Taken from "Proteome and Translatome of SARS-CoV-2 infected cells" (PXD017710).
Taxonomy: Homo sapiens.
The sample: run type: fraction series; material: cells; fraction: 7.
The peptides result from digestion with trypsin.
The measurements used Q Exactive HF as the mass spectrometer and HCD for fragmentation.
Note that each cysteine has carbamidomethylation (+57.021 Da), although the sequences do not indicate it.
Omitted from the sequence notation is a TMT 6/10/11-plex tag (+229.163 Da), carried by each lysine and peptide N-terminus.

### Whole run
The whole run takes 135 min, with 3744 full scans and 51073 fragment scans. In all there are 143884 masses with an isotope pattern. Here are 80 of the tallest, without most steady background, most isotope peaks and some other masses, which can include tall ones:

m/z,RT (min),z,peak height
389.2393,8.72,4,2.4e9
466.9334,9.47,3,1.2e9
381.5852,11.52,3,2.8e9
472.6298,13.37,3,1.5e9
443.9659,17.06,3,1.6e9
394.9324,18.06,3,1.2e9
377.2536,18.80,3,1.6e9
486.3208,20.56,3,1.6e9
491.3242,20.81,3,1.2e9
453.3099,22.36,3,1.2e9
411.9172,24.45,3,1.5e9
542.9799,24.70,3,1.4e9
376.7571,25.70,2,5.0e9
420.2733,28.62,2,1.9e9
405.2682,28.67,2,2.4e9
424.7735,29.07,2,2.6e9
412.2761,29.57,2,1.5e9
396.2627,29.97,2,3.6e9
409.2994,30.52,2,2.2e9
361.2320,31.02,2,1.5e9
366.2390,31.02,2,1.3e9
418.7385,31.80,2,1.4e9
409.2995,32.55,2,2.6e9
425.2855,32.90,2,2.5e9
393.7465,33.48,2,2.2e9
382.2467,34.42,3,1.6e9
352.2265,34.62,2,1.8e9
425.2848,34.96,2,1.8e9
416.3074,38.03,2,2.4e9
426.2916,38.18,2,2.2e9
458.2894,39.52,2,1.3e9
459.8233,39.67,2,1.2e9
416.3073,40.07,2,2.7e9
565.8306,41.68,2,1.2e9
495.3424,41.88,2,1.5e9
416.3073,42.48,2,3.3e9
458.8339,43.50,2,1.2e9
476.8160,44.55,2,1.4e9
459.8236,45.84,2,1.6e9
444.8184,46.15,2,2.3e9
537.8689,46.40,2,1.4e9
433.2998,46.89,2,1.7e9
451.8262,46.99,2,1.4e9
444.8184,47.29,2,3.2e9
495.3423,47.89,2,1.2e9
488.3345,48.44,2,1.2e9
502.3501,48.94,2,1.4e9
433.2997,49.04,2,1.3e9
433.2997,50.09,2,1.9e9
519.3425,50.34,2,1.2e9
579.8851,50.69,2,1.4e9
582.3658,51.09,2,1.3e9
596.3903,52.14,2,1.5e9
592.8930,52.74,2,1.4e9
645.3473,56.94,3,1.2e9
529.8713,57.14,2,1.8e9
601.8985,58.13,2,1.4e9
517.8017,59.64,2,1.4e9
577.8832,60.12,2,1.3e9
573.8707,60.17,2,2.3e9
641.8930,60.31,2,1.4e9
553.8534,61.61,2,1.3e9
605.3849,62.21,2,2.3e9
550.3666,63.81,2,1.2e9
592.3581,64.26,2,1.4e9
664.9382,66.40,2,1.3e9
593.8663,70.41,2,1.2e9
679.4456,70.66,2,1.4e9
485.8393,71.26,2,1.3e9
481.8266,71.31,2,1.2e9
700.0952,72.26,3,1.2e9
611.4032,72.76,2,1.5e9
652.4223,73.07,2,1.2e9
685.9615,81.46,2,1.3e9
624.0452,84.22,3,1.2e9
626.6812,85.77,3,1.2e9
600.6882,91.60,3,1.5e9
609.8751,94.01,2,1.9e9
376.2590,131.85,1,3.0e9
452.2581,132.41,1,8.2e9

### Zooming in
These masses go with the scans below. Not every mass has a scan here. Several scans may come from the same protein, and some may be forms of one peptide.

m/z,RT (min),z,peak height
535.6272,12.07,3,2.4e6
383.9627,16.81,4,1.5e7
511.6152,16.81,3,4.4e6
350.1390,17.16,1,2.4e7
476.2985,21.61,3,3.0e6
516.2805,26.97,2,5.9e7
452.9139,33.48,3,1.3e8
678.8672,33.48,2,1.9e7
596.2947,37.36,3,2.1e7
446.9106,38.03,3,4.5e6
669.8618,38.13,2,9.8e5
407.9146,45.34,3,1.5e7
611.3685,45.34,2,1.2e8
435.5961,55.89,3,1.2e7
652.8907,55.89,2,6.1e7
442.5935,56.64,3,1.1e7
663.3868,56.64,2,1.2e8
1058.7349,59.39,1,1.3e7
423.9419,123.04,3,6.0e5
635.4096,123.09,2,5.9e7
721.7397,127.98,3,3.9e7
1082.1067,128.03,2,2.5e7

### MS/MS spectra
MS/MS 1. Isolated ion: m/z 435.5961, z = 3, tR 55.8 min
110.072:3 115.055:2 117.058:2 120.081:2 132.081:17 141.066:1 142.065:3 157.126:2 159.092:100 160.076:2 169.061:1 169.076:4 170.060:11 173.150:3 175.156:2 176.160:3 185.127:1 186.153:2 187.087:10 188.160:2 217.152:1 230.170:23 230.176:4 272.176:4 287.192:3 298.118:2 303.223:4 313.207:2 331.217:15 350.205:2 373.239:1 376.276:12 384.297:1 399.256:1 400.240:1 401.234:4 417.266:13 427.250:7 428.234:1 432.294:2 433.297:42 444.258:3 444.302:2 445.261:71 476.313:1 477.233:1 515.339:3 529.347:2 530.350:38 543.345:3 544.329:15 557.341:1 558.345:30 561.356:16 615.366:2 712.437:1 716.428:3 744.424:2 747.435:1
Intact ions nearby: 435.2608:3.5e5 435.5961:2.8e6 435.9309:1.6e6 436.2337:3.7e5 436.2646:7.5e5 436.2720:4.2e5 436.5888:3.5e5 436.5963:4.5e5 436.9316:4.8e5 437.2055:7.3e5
Call: TNLWQGK - near certain
Protein: Inactive C-alpha-formylglycine-generating enzyme 2 (SUMF2, Q8NBJ7)
Peak identities:
- 159.092: W immonium
- 217.152: y2++
- 230.170: tag ion
- 303.223: a1
- 331.217: b1
- 376.276: y1
- 417.266: a2
- 427.250: b2-H2O
- 428.234: b2-NH3
- 433.297: y2
- 445.261: b2
- 530.350: a3
- 543.345: y3-H2O
- 544.329: y3-NH3
- 558.345: b3
- 561.356: y3
- 716.428: a4
- 744.424: b4
- 747.435: y4

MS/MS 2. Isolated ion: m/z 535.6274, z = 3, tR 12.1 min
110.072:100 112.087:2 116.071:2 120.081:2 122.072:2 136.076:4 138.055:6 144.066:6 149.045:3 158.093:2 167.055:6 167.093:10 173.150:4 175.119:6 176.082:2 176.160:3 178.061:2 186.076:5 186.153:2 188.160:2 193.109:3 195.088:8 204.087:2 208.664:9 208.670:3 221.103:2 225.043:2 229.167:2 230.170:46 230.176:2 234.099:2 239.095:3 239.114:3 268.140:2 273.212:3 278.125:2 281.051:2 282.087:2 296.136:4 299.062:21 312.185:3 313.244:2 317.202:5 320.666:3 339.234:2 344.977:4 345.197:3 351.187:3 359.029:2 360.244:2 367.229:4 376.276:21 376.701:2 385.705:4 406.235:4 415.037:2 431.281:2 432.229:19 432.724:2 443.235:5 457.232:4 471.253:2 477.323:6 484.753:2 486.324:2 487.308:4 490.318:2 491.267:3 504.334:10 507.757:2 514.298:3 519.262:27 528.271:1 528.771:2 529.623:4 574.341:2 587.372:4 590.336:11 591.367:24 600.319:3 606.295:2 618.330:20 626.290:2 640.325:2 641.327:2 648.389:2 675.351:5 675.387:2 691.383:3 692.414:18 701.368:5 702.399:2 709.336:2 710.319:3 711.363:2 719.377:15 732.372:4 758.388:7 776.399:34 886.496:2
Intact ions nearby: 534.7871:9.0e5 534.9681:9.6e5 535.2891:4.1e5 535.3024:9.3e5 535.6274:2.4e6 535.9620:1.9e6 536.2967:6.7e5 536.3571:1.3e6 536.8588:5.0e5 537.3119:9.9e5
Call: SDSVTGHTSQK - near certain
Protein: Dual E2 ubiquitin-conjugating enzyme/E3 ubiquitin-protein ligase BIRC6 (BIRC6, Q9NR09)
Peak identities:
- 110.072: H immonium
- 167.093: internal-GH-CO
- 195.088: internal-GH
- 221.103: internal-HT-H2O
- 230.170: tag ion
- 239.114: internal-HT
- 278.125: internal-TGH-H2O
- 296.136: internal-TGH
- 317.202: b1
- 376.276: y1
- 406.235: y5-H2O++
- 432.229: b2
- 457.232: b7++
- 486.324: y2-H2O
- 487.308: y2-NH3
- 491.267: a3
- 504.334: y2
- 507.757: b8++
- 519.262: b3
- 529.623: prec-H2O+++
- 574.341: y3-NH3
- 590.336: a4
- 591.367: y3
- 600.319: b4-H2O
- 606.295: b10-H2O++
- 618.330: b4
- 675.387: y4-NH3
- 691.383: a5
- 692.414: y4
- 701.368: b5-H2O
- 719.377: b5
- 758.388: b6-H2O
- 776.399: b6
- 886.496: y6

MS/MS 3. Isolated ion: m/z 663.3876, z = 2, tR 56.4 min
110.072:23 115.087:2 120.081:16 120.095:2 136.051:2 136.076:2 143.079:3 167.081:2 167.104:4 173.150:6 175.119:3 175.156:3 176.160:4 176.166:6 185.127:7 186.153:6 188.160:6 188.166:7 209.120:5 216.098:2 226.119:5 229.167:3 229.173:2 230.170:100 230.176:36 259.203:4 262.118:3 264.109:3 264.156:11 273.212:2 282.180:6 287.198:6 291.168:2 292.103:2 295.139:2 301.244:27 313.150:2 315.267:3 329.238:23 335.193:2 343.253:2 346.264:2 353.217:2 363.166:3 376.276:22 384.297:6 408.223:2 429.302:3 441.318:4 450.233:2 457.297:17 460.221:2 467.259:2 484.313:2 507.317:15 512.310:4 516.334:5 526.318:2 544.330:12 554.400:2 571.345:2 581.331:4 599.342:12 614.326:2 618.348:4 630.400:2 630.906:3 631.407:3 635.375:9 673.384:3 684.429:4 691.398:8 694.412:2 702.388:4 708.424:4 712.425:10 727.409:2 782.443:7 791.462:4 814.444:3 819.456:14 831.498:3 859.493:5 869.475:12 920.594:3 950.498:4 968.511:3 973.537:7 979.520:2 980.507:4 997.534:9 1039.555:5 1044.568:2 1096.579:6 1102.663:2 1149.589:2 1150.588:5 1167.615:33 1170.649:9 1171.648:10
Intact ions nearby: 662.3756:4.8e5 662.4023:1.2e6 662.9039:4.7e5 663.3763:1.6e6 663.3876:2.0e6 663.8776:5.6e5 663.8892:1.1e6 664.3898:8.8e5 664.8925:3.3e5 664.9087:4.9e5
Call: VQSFQMK - near certain
Protein: Vacuolar protein sorting-associated protein 35 (VPS35, Q96QK1)
Peak identities:
- 120.081: F immonium
- 230.170: tag ion
- 301.244: a1
- 329.238: b1
- 363.166: internal-QSF
- 376.276: y1
- 429.302: a2
- 457.297: b2
- 507.317: y2
- 516.334: a3
- 526.318: b3-H2O
- 544.330: b3
- 618.348: y3-NH3
- 635.375: y3
- 673.384: b4-H2O
- 691.398: b4
- 782.443: y4
- 791.462: a5
- 819.456: b5
- 869.475: y5
- 950.498: b6
- 979.520: y6-H2O
- 980.507: y6-NH3
- 997.534: y6

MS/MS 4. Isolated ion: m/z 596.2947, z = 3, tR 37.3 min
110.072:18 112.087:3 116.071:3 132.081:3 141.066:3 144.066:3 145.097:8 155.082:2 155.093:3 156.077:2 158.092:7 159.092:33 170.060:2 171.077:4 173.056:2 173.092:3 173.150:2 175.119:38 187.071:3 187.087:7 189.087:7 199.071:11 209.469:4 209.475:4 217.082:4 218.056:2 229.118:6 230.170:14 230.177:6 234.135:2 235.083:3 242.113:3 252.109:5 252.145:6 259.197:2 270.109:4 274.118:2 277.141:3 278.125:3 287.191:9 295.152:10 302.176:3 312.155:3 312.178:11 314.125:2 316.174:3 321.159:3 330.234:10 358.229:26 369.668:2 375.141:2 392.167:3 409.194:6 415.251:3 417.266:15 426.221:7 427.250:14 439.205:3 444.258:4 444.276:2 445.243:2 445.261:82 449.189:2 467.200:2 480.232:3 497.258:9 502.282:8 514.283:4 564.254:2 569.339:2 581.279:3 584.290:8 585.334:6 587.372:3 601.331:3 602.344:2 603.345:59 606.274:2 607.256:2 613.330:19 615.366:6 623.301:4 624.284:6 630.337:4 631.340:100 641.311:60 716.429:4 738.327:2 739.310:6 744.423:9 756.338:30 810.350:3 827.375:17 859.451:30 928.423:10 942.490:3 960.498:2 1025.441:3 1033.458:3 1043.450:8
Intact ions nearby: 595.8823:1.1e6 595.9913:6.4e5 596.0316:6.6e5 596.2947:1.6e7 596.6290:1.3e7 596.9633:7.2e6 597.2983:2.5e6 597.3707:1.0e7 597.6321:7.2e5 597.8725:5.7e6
Call: GASWIDTADGSANHR - near certain
Protein: Inactive C-alpha-formylglycine-generating enzyme 2 (SUMF2, Q8NBJ7)
Peak identities:
- 110.072: H immonium
- 112.087: R-NH3 immonium
- 145.097: internal-TA-CO
- 155.082: internal-TA-H2O
- 158.092: y1-NH3
- 159.092: W immonium
- 173.056: internal-DG
- 173.092: internal-TA
- 175.119: y1
- 187.071: internal-AD
- 189.087: internal-DT-CO
- 199.071: internal-DT-H2O
- 217.082: internal-DT
- 229.118: internal-ID
- 230.170: tag ion
- 252.109: internal-NH
- 259.197: a1
- 274.118: internal-SW
- 287.191: b1
- 295.152: y2-NH3
- 312.155: y6-H2O++
- 312.178: y2
- 321.159: y6++
- 330.234: a2
- 358.229: b2
- 369.668: y7-H2O++
- 409.194: y3-NH3
- 417.266: a3
- 426.221: y3
- 427.250: b3-H2O
- 445.261: b3
- 480.232: y4-NH3
- 497.258: y4
- 584.290: y5
- 603.345: a4
- 613.330: b4-H2O
- 623.301: y6-H2O
- 624.284: y6-NH3
- 631.340: b4
- 641.311: y6
- 716.429: a5
- 738.327: y7-H2O
- 739.310: y7-NH3
- 744.423: b5
- 756.338: y7
- 810.350: y8-NH3
- 827.375: y8
- 859.451: b6
- 928.423: y9
- 942.490: b7-H2O
- 960.498: b7
- 1025.441: y10-H2O
- 1043.450: y10

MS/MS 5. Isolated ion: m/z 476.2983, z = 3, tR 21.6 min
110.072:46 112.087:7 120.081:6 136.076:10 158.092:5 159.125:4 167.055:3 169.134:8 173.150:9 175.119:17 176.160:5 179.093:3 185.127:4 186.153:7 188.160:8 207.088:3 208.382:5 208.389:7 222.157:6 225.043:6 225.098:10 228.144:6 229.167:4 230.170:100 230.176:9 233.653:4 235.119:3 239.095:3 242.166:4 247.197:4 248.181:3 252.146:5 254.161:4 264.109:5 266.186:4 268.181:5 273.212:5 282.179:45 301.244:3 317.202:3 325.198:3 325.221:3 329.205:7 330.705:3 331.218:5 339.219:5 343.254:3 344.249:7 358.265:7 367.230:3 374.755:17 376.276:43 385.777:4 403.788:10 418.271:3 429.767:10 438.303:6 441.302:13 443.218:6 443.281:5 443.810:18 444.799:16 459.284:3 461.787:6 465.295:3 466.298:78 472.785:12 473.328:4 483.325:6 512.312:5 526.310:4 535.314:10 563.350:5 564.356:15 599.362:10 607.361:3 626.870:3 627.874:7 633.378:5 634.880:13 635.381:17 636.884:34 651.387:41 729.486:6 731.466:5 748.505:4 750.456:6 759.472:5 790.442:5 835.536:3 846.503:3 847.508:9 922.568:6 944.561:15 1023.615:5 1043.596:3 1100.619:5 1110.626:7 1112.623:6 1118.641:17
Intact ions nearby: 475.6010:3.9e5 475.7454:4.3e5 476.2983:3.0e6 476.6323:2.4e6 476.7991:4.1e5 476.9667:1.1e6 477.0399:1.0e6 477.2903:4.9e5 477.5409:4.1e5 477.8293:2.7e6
Call: PRPPVSSTK - near certain
Protein: Nuclear cap-binding protein subunit 3 (NCBP3, Q53F19)
Peak identities:
- 112.087: R-NH3 immonium
- 230.170: tag ion
- 233.653: b2-NH3++
- 242.166: b2++
- 282.179: b3-NH3++
- 330.705: b4-NH3++
- 339.219: b4++
- 358.265: y1-H2O
- 376.276: y1
- 466.298: b2-NH3
- 472.785: y7++
- 483.325: b2
- 526.310: b8++
- 563.350: b3-NH3
- 564.356: y3
- 633.378: y4-H2O
- 651.387: y4
- 750.456: y5
- 759.472: b5-NH3
- 846.503: b6-NH3
- 847.508: y6
- 944.561: y7

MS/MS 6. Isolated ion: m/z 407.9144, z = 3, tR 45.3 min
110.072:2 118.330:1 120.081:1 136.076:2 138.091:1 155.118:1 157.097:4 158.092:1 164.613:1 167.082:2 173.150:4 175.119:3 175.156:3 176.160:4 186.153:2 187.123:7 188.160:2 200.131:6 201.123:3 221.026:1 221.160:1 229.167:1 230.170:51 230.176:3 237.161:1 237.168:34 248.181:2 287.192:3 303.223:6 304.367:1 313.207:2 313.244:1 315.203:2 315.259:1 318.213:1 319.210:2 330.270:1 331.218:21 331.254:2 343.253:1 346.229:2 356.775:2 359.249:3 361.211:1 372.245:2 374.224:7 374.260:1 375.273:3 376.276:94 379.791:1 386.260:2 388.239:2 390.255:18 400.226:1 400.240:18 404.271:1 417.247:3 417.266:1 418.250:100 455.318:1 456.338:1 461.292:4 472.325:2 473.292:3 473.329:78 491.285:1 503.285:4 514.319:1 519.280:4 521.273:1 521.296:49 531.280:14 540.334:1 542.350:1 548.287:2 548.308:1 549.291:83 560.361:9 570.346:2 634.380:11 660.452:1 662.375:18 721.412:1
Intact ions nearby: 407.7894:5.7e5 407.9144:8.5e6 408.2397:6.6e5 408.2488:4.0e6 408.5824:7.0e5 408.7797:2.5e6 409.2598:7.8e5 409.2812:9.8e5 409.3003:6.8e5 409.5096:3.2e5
Call: TSMLSPK - near certain
Protein: Vacuolar protein sorting-associated protein 35 (VPS35, Q96QK1)
Peak identities:
- 201.123: internal-LS
- 230.170: tag ion
- 237.168: y2++
- 303.223: a1
- 331.218: b1
- 359.249: y1-NH3
- 376.276: y1
- 390.255: a2
- 400.240: b2-H2O
- 418.250: b2
- 455.318: y2-H2O
- 473.329: y2
- 521.296: a3
- 531.280: b3-H2O
- 542.350: y3-H2O
- 549.291: b3
- 560.361: y3
- 634.380: a4
- 662.375: b4

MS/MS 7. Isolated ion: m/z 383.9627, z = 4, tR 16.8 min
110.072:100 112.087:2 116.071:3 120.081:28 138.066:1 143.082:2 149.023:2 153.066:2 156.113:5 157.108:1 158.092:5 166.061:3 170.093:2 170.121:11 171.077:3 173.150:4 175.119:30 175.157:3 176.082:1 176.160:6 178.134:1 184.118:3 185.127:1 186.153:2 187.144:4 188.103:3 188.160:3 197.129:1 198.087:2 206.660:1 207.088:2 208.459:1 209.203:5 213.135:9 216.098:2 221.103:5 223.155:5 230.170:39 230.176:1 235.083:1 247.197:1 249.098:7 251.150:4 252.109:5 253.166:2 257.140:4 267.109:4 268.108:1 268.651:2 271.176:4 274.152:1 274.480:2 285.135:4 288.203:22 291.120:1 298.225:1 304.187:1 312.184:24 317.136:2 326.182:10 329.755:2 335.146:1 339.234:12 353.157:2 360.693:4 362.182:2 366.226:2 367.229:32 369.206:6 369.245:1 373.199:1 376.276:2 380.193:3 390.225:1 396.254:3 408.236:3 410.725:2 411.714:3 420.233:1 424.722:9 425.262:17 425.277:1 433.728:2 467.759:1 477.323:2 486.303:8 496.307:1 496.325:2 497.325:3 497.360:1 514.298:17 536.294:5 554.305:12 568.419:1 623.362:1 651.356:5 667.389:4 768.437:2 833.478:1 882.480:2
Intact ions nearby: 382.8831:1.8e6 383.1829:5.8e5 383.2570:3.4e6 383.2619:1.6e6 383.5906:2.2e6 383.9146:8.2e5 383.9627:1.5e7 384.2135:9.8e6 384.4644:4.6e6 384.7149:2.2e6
Call: HFHNTLEHLR - near certain
Protein: Vacuolar protein sorting-associated protein 35 (VPS35, Q96QK1)
Peak identities:
- 110.072: H immonium
- 112.087: R-NH3 immonium
- 120.081: F immonium
- 157.108: y1-H2O
- 158.092: y1-NH3
- 175.119: y1
- 184.118: b1++
- 188.103: internal-NT-CO
- 198.087: internal-NT-H2O
- 213.135: y3++
- 216.098: internal-NT
- 223.155: internal-HL-CO
- 230.170: tag ion
- 249.098: internal-EH-H2O
- 251.150: internal-HL
- 252.109: internal-HN
- 257.140: internal-FH-CO
- 267.109: internal-EH
- 268.651: y4-H2O++
- 271.176: y2-NH3
- 285.135: internal-FH
- 288.203: y2
- 326.182: b3++
- 335.146: internal-HNT-H2O
- 339.234: a1
- 353.157: internal-HNT
- 362.182: internal-LEH-H2O
- 367.229: b1
- 380.193: internal-LEH
- 408.236: y3-NH3
- 424.722: b5-H2O++
- 425.262: y3
- 433.728: b5++
- 486.303: a2
- 514.298: b2
- 536.294: y4-H2O
- 554.305: y4
- 623.362: a3
- 651.356: b3
- 667.389: y5
- 768.437: y6
- 882.480: y7

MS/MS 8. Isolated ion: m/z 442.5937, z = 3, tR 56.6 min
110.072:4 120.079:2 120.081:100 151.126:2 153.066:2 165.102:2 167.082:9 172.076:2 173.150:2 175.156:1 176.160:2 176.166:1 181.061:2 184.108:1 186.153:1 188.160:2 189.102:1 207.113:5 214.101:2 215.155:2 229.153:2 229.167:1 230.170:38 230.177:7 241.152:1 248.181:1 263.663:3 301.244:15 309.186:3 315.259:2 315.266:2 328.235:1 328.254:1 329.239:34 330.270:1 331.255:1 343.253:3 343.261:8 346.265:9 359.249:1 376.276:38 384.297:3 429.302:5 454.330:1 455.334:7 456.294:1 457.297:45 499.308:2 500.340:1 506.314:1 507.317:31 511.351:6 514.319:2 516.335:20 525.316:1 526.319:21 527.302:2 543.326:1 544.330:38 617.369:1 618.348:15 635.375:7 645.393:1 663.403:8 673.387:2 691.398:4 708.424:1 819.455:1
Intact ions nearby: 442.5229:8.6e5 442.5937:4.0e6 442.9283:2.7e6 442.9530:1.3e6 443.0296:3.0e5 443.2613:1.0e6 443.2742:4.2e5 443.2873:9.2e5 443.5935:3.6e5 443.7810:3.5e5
The same neutral mass as scan 3, in a different charge state and at about the same time. Shared peaks include scan 3's b1, b2, b3, b4, b5, y1, y2 and y3.
Call: VQSFQMK - near certain
Protein: Vacuolar protein sorting-associated protein 35 (VPS35, Q96QK1)
Peak identities:
- 120.081: F immonium
- 230.170: tag ion
- 301.244: a1
- 329.239: b1
- 359.249: y1-NH3
- 376.276: y1
- 429.302: a2
- 457.297: b2
- 507.317: y2
- 516.335: a3
- 526.319: b3-H2O
- 527.302: b3-NH3
- 544.330: b3
- 617.369: y3-H2O
- 618.348: y3-NH3
- 635.375: y3
- 663.403: a4
- 673.387: b4-H2O
- 691.398: b4
- 819.455: b5

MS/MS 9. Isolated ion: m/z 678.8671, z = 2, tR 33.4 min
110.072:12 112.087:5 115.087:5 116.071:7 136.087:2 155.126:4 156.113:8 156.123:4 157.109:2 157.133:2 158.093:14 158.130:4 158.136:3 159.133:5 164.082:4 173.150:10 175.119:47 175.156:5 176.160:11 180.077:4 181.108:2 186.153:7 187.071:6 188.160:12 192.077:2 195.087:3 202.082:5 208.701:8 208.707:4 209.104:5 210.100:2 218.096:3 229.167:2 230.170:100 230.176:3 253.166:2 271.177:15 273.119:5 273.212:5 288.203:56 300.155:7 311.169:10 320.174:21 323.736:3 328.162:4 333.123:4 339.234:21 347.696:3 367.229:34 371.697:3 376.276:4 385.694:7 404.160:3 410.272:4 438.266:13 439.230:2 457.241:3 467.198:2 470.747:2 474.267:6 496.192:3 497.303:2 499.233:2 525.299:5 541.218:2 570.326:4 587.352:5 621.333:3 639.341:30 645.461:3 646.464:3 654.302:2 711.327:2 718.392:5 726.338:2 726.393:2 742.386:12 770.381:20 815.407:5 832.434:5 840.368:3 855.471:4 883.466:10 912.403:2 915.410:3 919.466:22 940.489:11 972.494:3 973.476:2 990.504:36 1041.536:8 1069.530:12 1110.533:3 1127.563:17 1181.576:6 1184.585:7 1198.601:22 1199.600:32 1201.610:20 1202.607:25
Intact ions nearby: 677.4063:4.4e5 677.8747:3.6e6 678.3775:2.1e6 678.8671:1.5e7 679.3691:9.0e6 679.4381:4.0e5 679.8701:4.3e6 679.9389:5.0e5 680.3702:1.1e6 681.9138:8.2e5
Call: HASNMLGELR - near certain
Protein: Vacuolar protein sorting-associated protein 35 (VPS35, Q96QK1)
Peak identities:
- 110.072: H immonium
- 112.087: R-NH3 immonium
- 157.109: y1-H2O
- 158.093: y1-NH3
- 175.119: y1
- 187.071: internal-GE
- 202.082: internal-SN
- 230.170: tag ion
- 271.177: y2-NH3
- 273.119: internal-ASN
- 288.203: y2
- 300.155: internal-LGE
- 333.123: internal-SNM
- 339.234: a1
- 367.229: b1
- 385.694: b5++
- 404.160: internal-ASNM
- 410.272: a2
- 438.266: b2
- 457.241: y4-NH3
- 470.747: b7++
- 474.267: y4
- 497.303: a3
- 525.299: b3
- 570.326: y5-NH3
- 587.352: y5
- 621.333: b4-H2O
- 639.341: b4
- 718.392: y6
- 742.386: a5
- 770.381: b5
- 815.407: y7-NH3
- 832.434: y7
- 855.471: a6
- 883.466: b6
- 919.466: y8
- 940.489: b7
- 972.494: y9-H2O
- 973.476: y9-NH3
- 990.504: y9
- 1041.536: a8
- 1069.530: b8

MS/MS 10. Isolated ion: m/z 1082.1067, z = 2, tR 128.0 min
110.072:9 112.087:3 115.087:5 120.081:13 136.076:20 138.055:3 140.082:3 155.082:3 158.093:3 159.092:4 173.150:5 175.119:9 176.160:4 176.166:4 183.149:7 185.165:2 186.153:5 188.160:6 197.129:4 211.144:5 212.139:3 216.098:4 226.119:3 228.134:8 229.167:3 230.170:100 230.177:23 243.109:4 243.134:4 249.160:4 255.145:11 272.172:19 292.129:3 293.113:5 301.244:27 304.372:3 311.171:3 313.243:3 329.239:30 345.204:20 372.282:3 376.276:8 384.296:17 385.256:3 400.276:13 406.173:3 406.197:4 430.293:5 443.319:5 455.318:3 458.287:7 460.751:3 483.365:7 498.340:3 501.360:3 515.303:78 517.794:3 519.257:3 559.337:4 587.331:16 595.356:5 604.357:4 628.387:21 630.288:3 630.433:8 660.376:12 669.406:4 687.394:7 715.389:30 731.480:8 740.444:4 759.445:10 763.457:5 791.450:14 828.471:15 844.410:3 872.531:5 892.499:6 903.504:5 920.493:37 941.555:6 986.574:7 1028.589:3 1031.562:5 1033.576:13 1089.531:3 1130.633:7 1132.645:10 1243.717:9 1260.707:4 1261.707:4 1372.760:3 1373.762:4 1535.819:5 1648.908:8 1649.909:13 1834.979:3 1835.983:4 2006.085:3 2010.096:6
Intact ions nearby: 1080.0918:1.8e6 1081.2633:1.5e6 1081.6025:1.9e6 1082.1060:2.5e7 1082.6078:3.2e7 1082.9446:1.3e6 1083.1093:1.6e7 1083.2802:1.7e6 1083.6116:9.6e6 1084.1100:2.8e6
Call: VADLYELVQYAGNIIPR - near certain
Protein: Vacuolar protein sorting-associated protein 35 (VPS35, Q96QK1)
Peak identities:
- 112.087: R-NH3 immonium
- 136.076: Y immonium
- 158.093: y1-NH3
- 175.119: y1
- 183.149: internal-IP-CO
- 211.144: internal-IP
- 228.134: internal-VQ
- 230.170: tag ion
- 243.109: internal-AGN
- 243.134: internal-EL
- 255.145: y2-NH3
- 272.172: y2
- 292.129: internal-QY
- 293.113: internal-YE
- 301.244: a1
- 329.239: b1
- 372.282: a2
- 385.256: y3
- 400.276: b2
- 406.173: internal-YAGN
- 406.197: internal-LYE
- 498.340: y4
- 515.303: b3
- 595.356: y5-NH3
- 628.387: b4
- 669.406: y6
- 740.444: y7
- 763.457: a5
- 791.450: b5
- 892.499: a6
- 903.504: y8
- 920.493: b6
- 1031.562: y9
- 1033.576: b7
- 1130.633: y10
- 1132.645: b8
- 1243.717: y11
- 1260.707: b9
- 1261.707: b9 isotope
- 1372.760: y12
- 1373.762: y12 isotope
- 1535.819: y13
- 1648.908: y14
- 1649.909: y14 isotope
- 1834.979: y16
- 1835.983: y16 isotope

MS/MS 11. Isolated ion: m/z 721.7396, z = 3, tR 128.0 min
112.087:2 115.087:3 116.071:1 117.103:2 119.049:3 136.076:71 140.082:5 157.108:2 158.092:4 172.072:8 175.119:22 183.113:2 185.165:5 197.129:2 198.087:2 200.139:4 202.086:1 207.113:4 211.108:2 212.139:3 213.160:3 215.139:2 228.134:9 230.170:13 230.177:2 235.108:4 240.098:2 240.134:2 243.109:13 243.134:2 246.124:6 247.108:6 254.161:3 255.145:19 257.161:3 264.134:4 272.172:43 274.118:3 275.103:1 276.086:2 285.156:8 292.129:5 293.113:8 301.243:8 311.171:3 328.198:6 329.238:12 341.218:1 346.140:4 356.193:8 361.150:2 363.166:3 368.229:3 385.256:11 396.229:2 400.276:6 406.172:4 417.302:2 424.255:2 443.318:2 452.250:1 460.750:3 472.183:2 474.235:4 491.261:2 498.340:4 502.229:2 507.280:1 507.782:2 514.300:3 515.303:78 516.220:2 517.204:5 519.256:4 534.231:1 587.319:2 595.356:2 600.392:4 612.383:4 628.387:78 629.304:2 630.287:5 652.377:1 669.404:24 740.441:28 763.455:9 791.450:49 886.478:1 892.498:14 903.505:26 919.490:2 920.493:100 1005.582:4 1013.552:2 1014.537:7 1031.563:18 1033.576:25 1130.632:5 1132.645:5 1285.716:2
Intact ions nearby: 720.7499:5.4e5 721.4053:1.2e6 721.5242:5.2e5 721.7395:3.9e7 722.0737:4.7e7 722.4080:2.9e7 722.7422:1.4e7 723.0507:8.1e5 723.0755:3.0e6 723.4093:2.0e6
The same neutral mass as scan 10, in a different charge state and at about the same time. The peaks in common include that scan's y2, y3, y4, y6, y7, y8, y9 and y10.
Call: VADLYELVQYAGNIIPR - near certain
Protein: Vacuolar protein sorting-associated protein 35 (VPS35, Q96QK1)
Peak identities:
- 112.087: R-NH3 immonium
- 136.076: Y immonium
- 157.108: y1-H2O
- 158.092: y1-NH3
- 172.072: internal-GN
- 175.119: y1
- 185.165: internal-LV-CO
- 200.139: internal-VQ-CO
- 207.113: internal-YA-CO
- 213.160: internal-LV
- 215.139: internal-EL-CO
- 228.134: internal-VQ
- 230.170: tag ion
- 235.108: internal-YA
- 243.109: internal-AGN
- 243.134: internal-EL
- 254.161: y2-H2O
- 255.145: y2-NH3
- 264.134: internal-QY-CO
- 272.172: y2
- 275.103: internal-YE-H2O
- 285.156: internal-GNI
- 292.129: internal-QY
- 293.113: internal-YE
- 301.243: a1
- 329.238: b1
- 341.218: internal-LVQ
- 356.193: internal-AGNI
- 363.166: internal-QYA
- 368.229: y3-NH3
- 385.256: y3
- 400.276: b2
- 406.172: internal-YAGN
- 498.340: y4
- 515.303: b3
- 595.356: y5-NH3
- 600.392: a4
- 612.383: y5
- 628.387: b4
- 652.377: y6-NH3
- 669.404: y6
- 740.441: y7
- 763.455: a5
- 791.450: b5
- 886.478: y8-NH3
- 892.498: a6
- 903.505: y8
- 920.493: b6
- 1005.582: a7
- 1014.537: y9-NH3
- 1031.563: y9
- 1033.576: b7
- 1130.632: y10
- 1132.645: b8

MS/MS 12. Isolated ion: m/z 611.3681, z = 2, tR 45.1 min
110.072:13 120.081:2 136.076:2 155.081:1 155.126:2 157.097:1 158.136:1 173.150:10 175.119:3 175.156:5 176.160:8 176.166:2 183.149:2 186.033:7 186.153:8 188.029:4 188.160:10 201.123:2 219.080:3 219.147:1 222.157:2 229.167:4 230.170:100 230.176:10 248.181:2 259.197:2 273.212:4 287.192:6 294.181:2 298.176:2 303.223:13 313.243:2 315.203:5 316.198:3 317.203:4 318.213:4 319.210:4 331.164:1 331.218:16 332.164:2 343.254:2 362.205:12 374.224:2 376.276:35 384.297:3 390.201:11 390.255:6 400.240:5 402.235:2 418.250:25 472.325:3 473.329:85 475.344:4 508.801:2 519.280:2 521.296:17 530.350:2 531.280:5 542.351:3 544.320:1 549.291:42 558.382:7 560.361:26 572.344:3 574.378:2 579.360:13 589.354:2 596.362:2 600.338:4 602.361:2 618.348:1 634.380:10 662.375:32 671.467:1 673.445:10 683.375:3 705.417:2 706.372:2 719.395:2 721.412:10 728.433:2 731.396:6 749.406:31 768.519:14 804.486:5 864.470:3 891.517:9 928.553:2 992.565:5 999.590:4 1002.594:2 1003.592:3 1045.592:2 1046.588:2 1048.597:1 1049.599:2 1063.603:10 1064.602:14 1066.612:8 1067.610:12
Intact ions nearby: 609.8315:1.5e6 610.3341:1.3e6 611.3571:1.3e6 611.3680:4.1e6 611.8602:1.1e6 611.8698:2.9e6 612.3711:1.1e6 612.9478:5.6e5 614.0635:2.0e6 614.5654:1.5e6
Same neutral mass as scan 6, at another charge and at about the same time. Shared peaks include that scan's b1, b2, b3, b4, y1, y2 and y3.
Call: TSMLSPK - near certain
Protein: Vacuolar protein sorting-associated protein 35 (VPS35, Q96QK1)
Peak identities:
- 201.123: internal-LS
- 219.080: internal-SM
- 230.170: tag ion
- 298.176: internal-LSP
- 303.223: a1
- 331.218: b1
- 332.164: internal-SML
- 376.276: y1
- 390.255: a2
- 400.240: b2-H2O
- 418.250: b2
- 473.329: y2
- 521.296: a3
- 531.280: b3-H2O
- 542.351: y3-H2O
- 549.291: b3
- 560.361: y3
- 602.361: prec-H2O++
- 634.380: a4
- 662.375: b4
- 673.445: y4
- 721.412: a5
- 731.396: b5-H2O
- 749.406: b5
- 804.486: y5
- 891.517: y6

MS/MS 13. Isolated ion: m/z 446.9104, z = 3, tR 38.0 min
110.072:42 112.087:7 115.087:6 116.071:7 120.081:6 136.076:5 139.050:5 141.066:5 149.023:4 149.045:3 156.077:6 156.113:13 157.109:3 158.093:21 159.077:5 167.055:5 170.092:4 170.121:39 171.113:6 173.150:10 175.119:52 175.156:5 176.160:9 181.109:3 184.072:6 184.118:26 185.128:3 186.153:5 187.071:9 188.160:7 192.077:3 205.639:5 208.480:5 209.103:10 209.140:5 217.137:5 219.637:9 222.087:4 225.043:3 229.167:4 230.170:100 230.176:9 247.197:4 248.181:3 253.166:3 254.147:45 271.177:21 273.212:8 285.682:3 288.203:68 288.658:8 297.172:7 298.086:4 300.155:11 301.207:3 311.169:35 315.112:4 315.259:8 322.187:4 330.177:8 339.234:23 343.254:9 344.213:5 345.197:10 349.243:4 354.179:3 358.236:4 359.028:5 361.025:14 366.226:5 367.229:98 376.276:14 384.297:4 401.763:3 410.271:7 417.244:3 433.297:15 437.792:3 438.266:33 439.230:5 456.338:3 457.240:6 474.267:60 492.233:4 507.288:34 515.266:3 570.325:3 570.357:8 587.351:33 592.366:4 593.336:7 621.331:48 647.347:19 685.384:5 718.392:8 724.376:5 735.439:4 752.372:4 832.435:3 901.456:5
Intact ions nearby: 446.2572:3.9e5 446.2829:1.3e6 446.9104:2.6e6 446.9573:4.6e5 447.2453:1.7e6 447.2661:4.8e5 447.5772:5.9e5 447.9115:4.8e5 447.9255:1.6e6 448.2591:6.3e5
Against scan 9, the neutral mass is about 18.01 Da lighter. Shared peaks include scan 9's b1, b2, y1, y2, y4, y5, y6 and y7. Moved by the same mass: scan 9's b3 to 507.288, b4 to 621.331, b5 to 752.372, y8 to 901.456.
Call: HAS[-18.0106]NMLGELR - very likely
Protein: Vacuolar protein sorting-associated protein 35 (VPS35, Q96QK1)
Peak identities:
- 110.072: H immonium
- 112.087: R-NH3 immonium
- 141.066: internal-AS[-18.0106]
- 156.077: internal-S[-18.0106]N-CO
- 157.109: y1-H2O
- 158.093: y1-NH3
- 159.077: internal-GE-CO
- 171.113: internal-LG
- 175.119: y1
- 184.072: internal-S[-18.0106]N
- 184.118: b1++
- 187.071: internal-GE
- 219.637: b2++
- 230.170: tag ion
- 254.147: b3++
- 271.177: y2-NH3
- 288.203: y2
- 300.155: internal-LGE
- 311.169: b4++
- 315.112: internal-S[-18.0106]NM
- 339.234: a1
- 367.229: b1
- 410.271: a2
- 417.244: y3
- 438.266: b2
- 457.240: y4-NH3
- 474.267: y4
- 507.288: b3
- 570.325: y5-NH3
- 587.351: y5
- 593.336: a4
- 621.331: b4
- 718.392: y6
- 724.376: a5
- 752.372: b5
- 832.435: y7
- 901.456: y8

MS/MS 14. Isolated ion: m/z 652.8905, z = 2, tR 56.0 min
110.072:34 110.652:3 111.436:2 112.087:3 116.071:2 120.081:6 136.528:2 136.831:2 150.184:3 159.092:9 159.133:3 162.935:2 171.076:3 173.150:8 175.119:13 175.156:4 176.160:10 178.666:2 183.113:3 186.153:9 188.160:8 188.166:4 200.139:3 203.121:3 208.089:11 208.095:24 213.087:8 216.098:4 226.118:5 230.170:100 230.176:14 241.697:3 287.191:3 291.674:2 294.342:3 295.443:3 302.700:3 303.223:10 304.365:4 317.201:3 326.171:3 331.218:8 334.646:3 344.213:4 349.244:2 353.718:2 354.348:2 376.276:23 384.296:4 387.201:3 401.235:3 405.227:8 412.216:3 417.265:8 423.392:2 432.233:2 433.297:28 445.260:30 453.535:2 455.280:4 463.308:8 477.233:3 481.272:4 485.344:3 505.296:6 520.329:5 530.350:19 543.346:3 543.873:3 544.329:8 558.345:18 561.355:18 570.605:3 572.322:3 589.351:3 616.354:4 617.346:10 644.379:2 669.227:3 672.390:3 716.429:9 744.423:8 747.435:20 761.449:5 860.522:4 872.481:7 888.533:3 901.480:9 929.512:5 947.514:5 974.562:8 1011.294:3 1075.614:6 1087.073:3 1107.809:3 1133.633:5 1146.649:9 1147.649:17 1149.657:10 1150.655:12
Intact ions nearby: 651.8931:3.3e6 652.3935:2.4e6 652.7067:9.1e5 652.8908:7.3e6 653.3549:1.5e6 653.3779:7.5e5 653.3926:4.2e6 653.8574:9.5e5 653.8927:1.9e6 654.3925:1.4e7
Same neutral mass as scan 1, at another charge and at about the same time. The peaks in common include that scan's b1, b2, b3, b4, y1, y2, y3 and y4.
Call: TNLWQGK - near certain
Protein: Inactive C-alpha-formylglycine-generating enzyme 2 (SUMF2, Q8NBJ7)
Peak identities:
- 159.092: W immonium
- 230.170: tag ion
- 303.223: a1
- 331.218: b1
- 376.276: y1
- 417.265: a2
- 433.297: y2
- 445.260: b2
- 530.350: a3
- 543.346: y3-H2O
- 544.329: y3-NH3
- 558.345: b3
- 561.355: y3
- 644.379: prec-NH3++
- 716.429: a4
- 744.423: b4
- 747.435: y4
- 860.522: y5
- 872.481: b5
- 929.512: b6
- 974.562: y6

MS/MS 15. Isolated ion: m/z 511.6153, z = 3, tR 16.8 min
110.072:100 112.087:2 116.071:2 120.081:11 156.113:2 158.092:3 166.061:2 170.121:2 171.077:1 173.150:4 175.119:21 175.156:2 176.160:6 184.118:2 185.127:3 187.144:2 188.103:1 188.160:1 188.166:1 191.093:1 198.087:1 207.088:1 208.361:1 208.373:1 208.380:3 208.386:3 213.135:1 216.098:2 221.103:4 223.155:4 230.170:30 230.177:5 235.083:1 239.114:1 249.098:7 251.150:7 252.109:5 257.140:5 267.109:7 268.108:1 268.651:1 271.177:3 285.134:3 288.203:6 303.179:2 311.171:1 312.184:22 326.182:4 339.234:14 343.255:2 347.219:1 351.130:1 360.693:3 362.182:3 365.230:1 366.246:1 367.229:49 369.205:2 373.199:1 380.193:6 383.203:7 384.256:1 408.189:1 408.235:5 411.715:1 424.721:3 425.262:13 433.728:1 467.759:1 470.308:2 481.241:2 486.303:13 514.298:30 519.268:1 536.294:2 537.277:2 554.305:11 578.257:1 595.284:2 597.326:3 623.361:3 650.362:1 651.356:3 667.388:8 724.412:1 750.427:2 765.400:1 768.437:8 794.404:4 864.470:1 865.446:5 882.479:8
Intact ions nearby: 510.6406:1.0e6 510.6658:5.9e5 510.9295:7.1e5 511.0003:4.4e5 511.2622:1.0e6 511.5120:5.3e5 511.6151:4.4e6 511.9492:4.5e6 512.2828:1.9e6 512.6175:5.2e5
The same neutral mass as scan 7, at another charge and at about the same time. Shared peaks include scan 7's y1, y2, y3, y3++, y4, y5, y6 and y7.
Call: HFHNTLEHLR - near certain
Protein: Vacuolar protein sorting-associated protein 35 (VPS35, Q96QK1)
Peak identities:
- 110.072: H immonium
- 112.087: R-NH3 immonium
- 120.081: F immonium
- 158.092: y1-NH3
- 175.119: y1
- 184.118: b1++
- 188.103: internal-NT-CO
- 198.087: internal-NT-H2O
- 213.135: y3++
- 216.098: internal-NT
- 223.155: internal-HL-CO
- 230.170: tag ion
- 239.114: internal-EH-CO
- 249.098: internal-EH-H2O
- 251.150: internal-HL
- 252.109: internal-HN
- 257.140: internal-FH-CO
- 267.109: internal-EH
- 268.651: y4-H2O++
- 271.177: y2-NH3
- 285.134: internal-FH
- 288.203: y2
- 326.182: b3++
- 339.234: a1
- 362.182: internal-LEH-H2O
- 367.229: b1
- 380.193: internal-LEH
- 383.203: b4++
- 408.235: y3-NH3
- 424.721: b5-H2O++
- 425.262: y3
- 433.728: b5++
- 481.241: internal-TLEH
- 486.303: a2
- 514.298: b2
- 536.294: y4-H2O
- 537.277: y4-NH3
- 554.305: y4
- 623.361: a3
- 650.362: y5-NH3
- 651.356: b3
- 667.388: y5
- 750.427: y6-H2O
- 765.400: b4
- 768.437: y6
- 864.470: y7-H2O
- 865.446: y7-NH3
- 882.479: y7

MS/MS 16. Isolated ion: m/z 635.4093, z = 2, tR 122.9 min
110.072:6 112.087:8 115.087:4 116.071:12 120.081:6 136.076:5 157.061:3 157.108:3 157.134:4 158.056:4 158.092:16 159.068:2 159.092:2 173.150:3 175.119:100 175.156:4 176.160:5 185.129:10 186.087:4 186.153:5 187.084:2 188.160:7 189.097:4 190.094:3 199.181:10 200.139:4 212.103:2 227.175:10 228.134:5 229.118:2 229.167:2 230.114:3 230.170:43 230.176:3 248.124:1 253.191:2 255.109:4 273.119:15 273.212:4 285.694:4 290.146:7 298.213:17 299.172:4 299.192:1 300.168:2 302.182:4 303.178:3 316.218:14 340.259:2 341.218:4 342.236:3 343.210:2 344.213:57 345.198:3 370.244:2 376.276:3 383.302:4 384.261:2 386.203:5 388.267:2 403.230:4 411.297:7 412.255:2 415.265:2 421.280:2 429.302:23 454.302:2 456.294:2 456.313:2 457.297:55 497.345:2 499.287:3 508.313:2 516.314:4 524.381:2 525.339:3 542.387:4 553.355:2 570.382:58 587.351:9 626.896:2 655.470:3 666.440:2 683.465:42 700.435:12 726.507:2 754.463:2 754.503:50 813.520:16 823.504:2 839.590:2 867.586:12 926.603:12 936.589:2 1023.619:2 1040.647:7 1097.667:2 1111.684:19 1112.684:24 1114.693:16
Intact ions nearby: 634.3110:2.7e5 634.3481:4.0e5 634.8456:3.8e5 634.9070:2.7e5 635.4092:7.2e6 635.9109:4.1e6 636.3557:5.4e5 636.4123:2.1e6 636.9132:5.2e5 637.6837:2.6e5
Call: NIIIALIDR - near certain
Protein: Vacuolar protein sorting-associated protein 35 (VPS35, Q96QK1)
Peak identities:
- 112.087: R-NH3 immonium
- 157.108: y1-H2O
- 157.134: internal-IA-CO
- 158.092: y1-NH3
- 175.119: y1
- 185.129: internal-IA
- 199.181: internal-II-CO
- 227.175: internal-II
- 229.118: internal-ID
- 230.170: tag ion
- 273.119: y2-NH3
- 290.146: y2
- 298.213: internal-IIA
- 316.218: a1
- 340.259: internal-III
- 344.213: b1
- 386.203: y3-NH3
- 403.230: y3
- 411.297: internal-IIIA
- 429.302: a2
- 457.297: b2
- 499.287: y4-NH3
- 516.314: y4
- 542.387: a3
- 553.355: b3-NH3
- 570.382: b3
- 587.351: y5
- 626.896: prec-NH3++
- 655.470: a4
- 666.440: b4-NH3
- 683.465: b4
- 700.435: y6
- 726.507: a5
- 754.503: b5
- 813.520: y7
- 839.590: a6
- 867.586: b6
- 926.603: y8

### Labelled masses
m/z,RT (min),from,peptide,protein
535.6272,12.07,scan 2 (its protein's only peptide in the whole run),SDSVTGHTSQK,BIRC6 (rests on one peptide)
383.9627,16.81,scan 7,HFHNTLEHLR,VPS35
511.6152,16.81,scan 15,HFHNTLEHLR,VPS35
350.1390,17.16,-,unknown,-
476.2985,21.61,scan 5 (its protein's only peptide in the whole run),PRPPVSSTK,NCBP3 (rests on one peptide)
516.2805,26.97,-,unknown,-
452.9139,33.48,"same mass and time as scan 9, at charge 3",HASNMLGELR,VPS35
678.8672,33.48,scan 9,HASNMLGELR,VPS35
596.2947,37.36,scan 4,GASWIDTADGSANHR,SUMF2
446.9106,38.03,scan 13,HAS[-18.0106]NMLGELR,VPS35
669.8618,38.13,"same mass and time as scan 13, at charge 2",HAS[-18.0106]NMLGELR,VPS35
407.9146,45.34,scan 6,TSMLSPK,VPS35
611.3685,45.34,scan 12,TSMLSPK,VPS35
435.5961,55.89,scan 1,TNLWQGK,SUMF2
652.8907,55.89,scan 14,TNLWQGK,SUMF2
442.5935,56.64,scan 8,VQSFQMK,VPS35
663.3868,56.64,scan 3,VQSFQMK,VPS35
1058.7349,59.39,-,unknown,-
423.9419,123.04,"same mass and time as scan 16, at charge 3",NIIIALIDR,VPS35
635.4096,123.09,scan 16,NIIIALIDR,VPS35
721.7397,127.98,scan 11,VADLYELVQYAGNIIPR,VPS35
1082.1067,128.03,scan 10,VADLYELVQYAGNIIPR,VPS35

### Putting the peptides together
- Scans 1, 4 and 14: 2 peptides of Inactive C-alpha-formylglycine-generating enzyme 2 (SUMF2, Q8NBJ7). These scans cover residues 193-199 and 254-268 of its 301 residues.
- Scans 3, 6, 7, 8, 9, 10, 11, 12, 13, 15 and 16: 6 peptides of Vacuolar protein sorting-associated protein 35 (VPS35, Q96QK1). These scans cover residues 25-31, 45-61, 91-107, 297-305 and 769-778 of its 796 residues.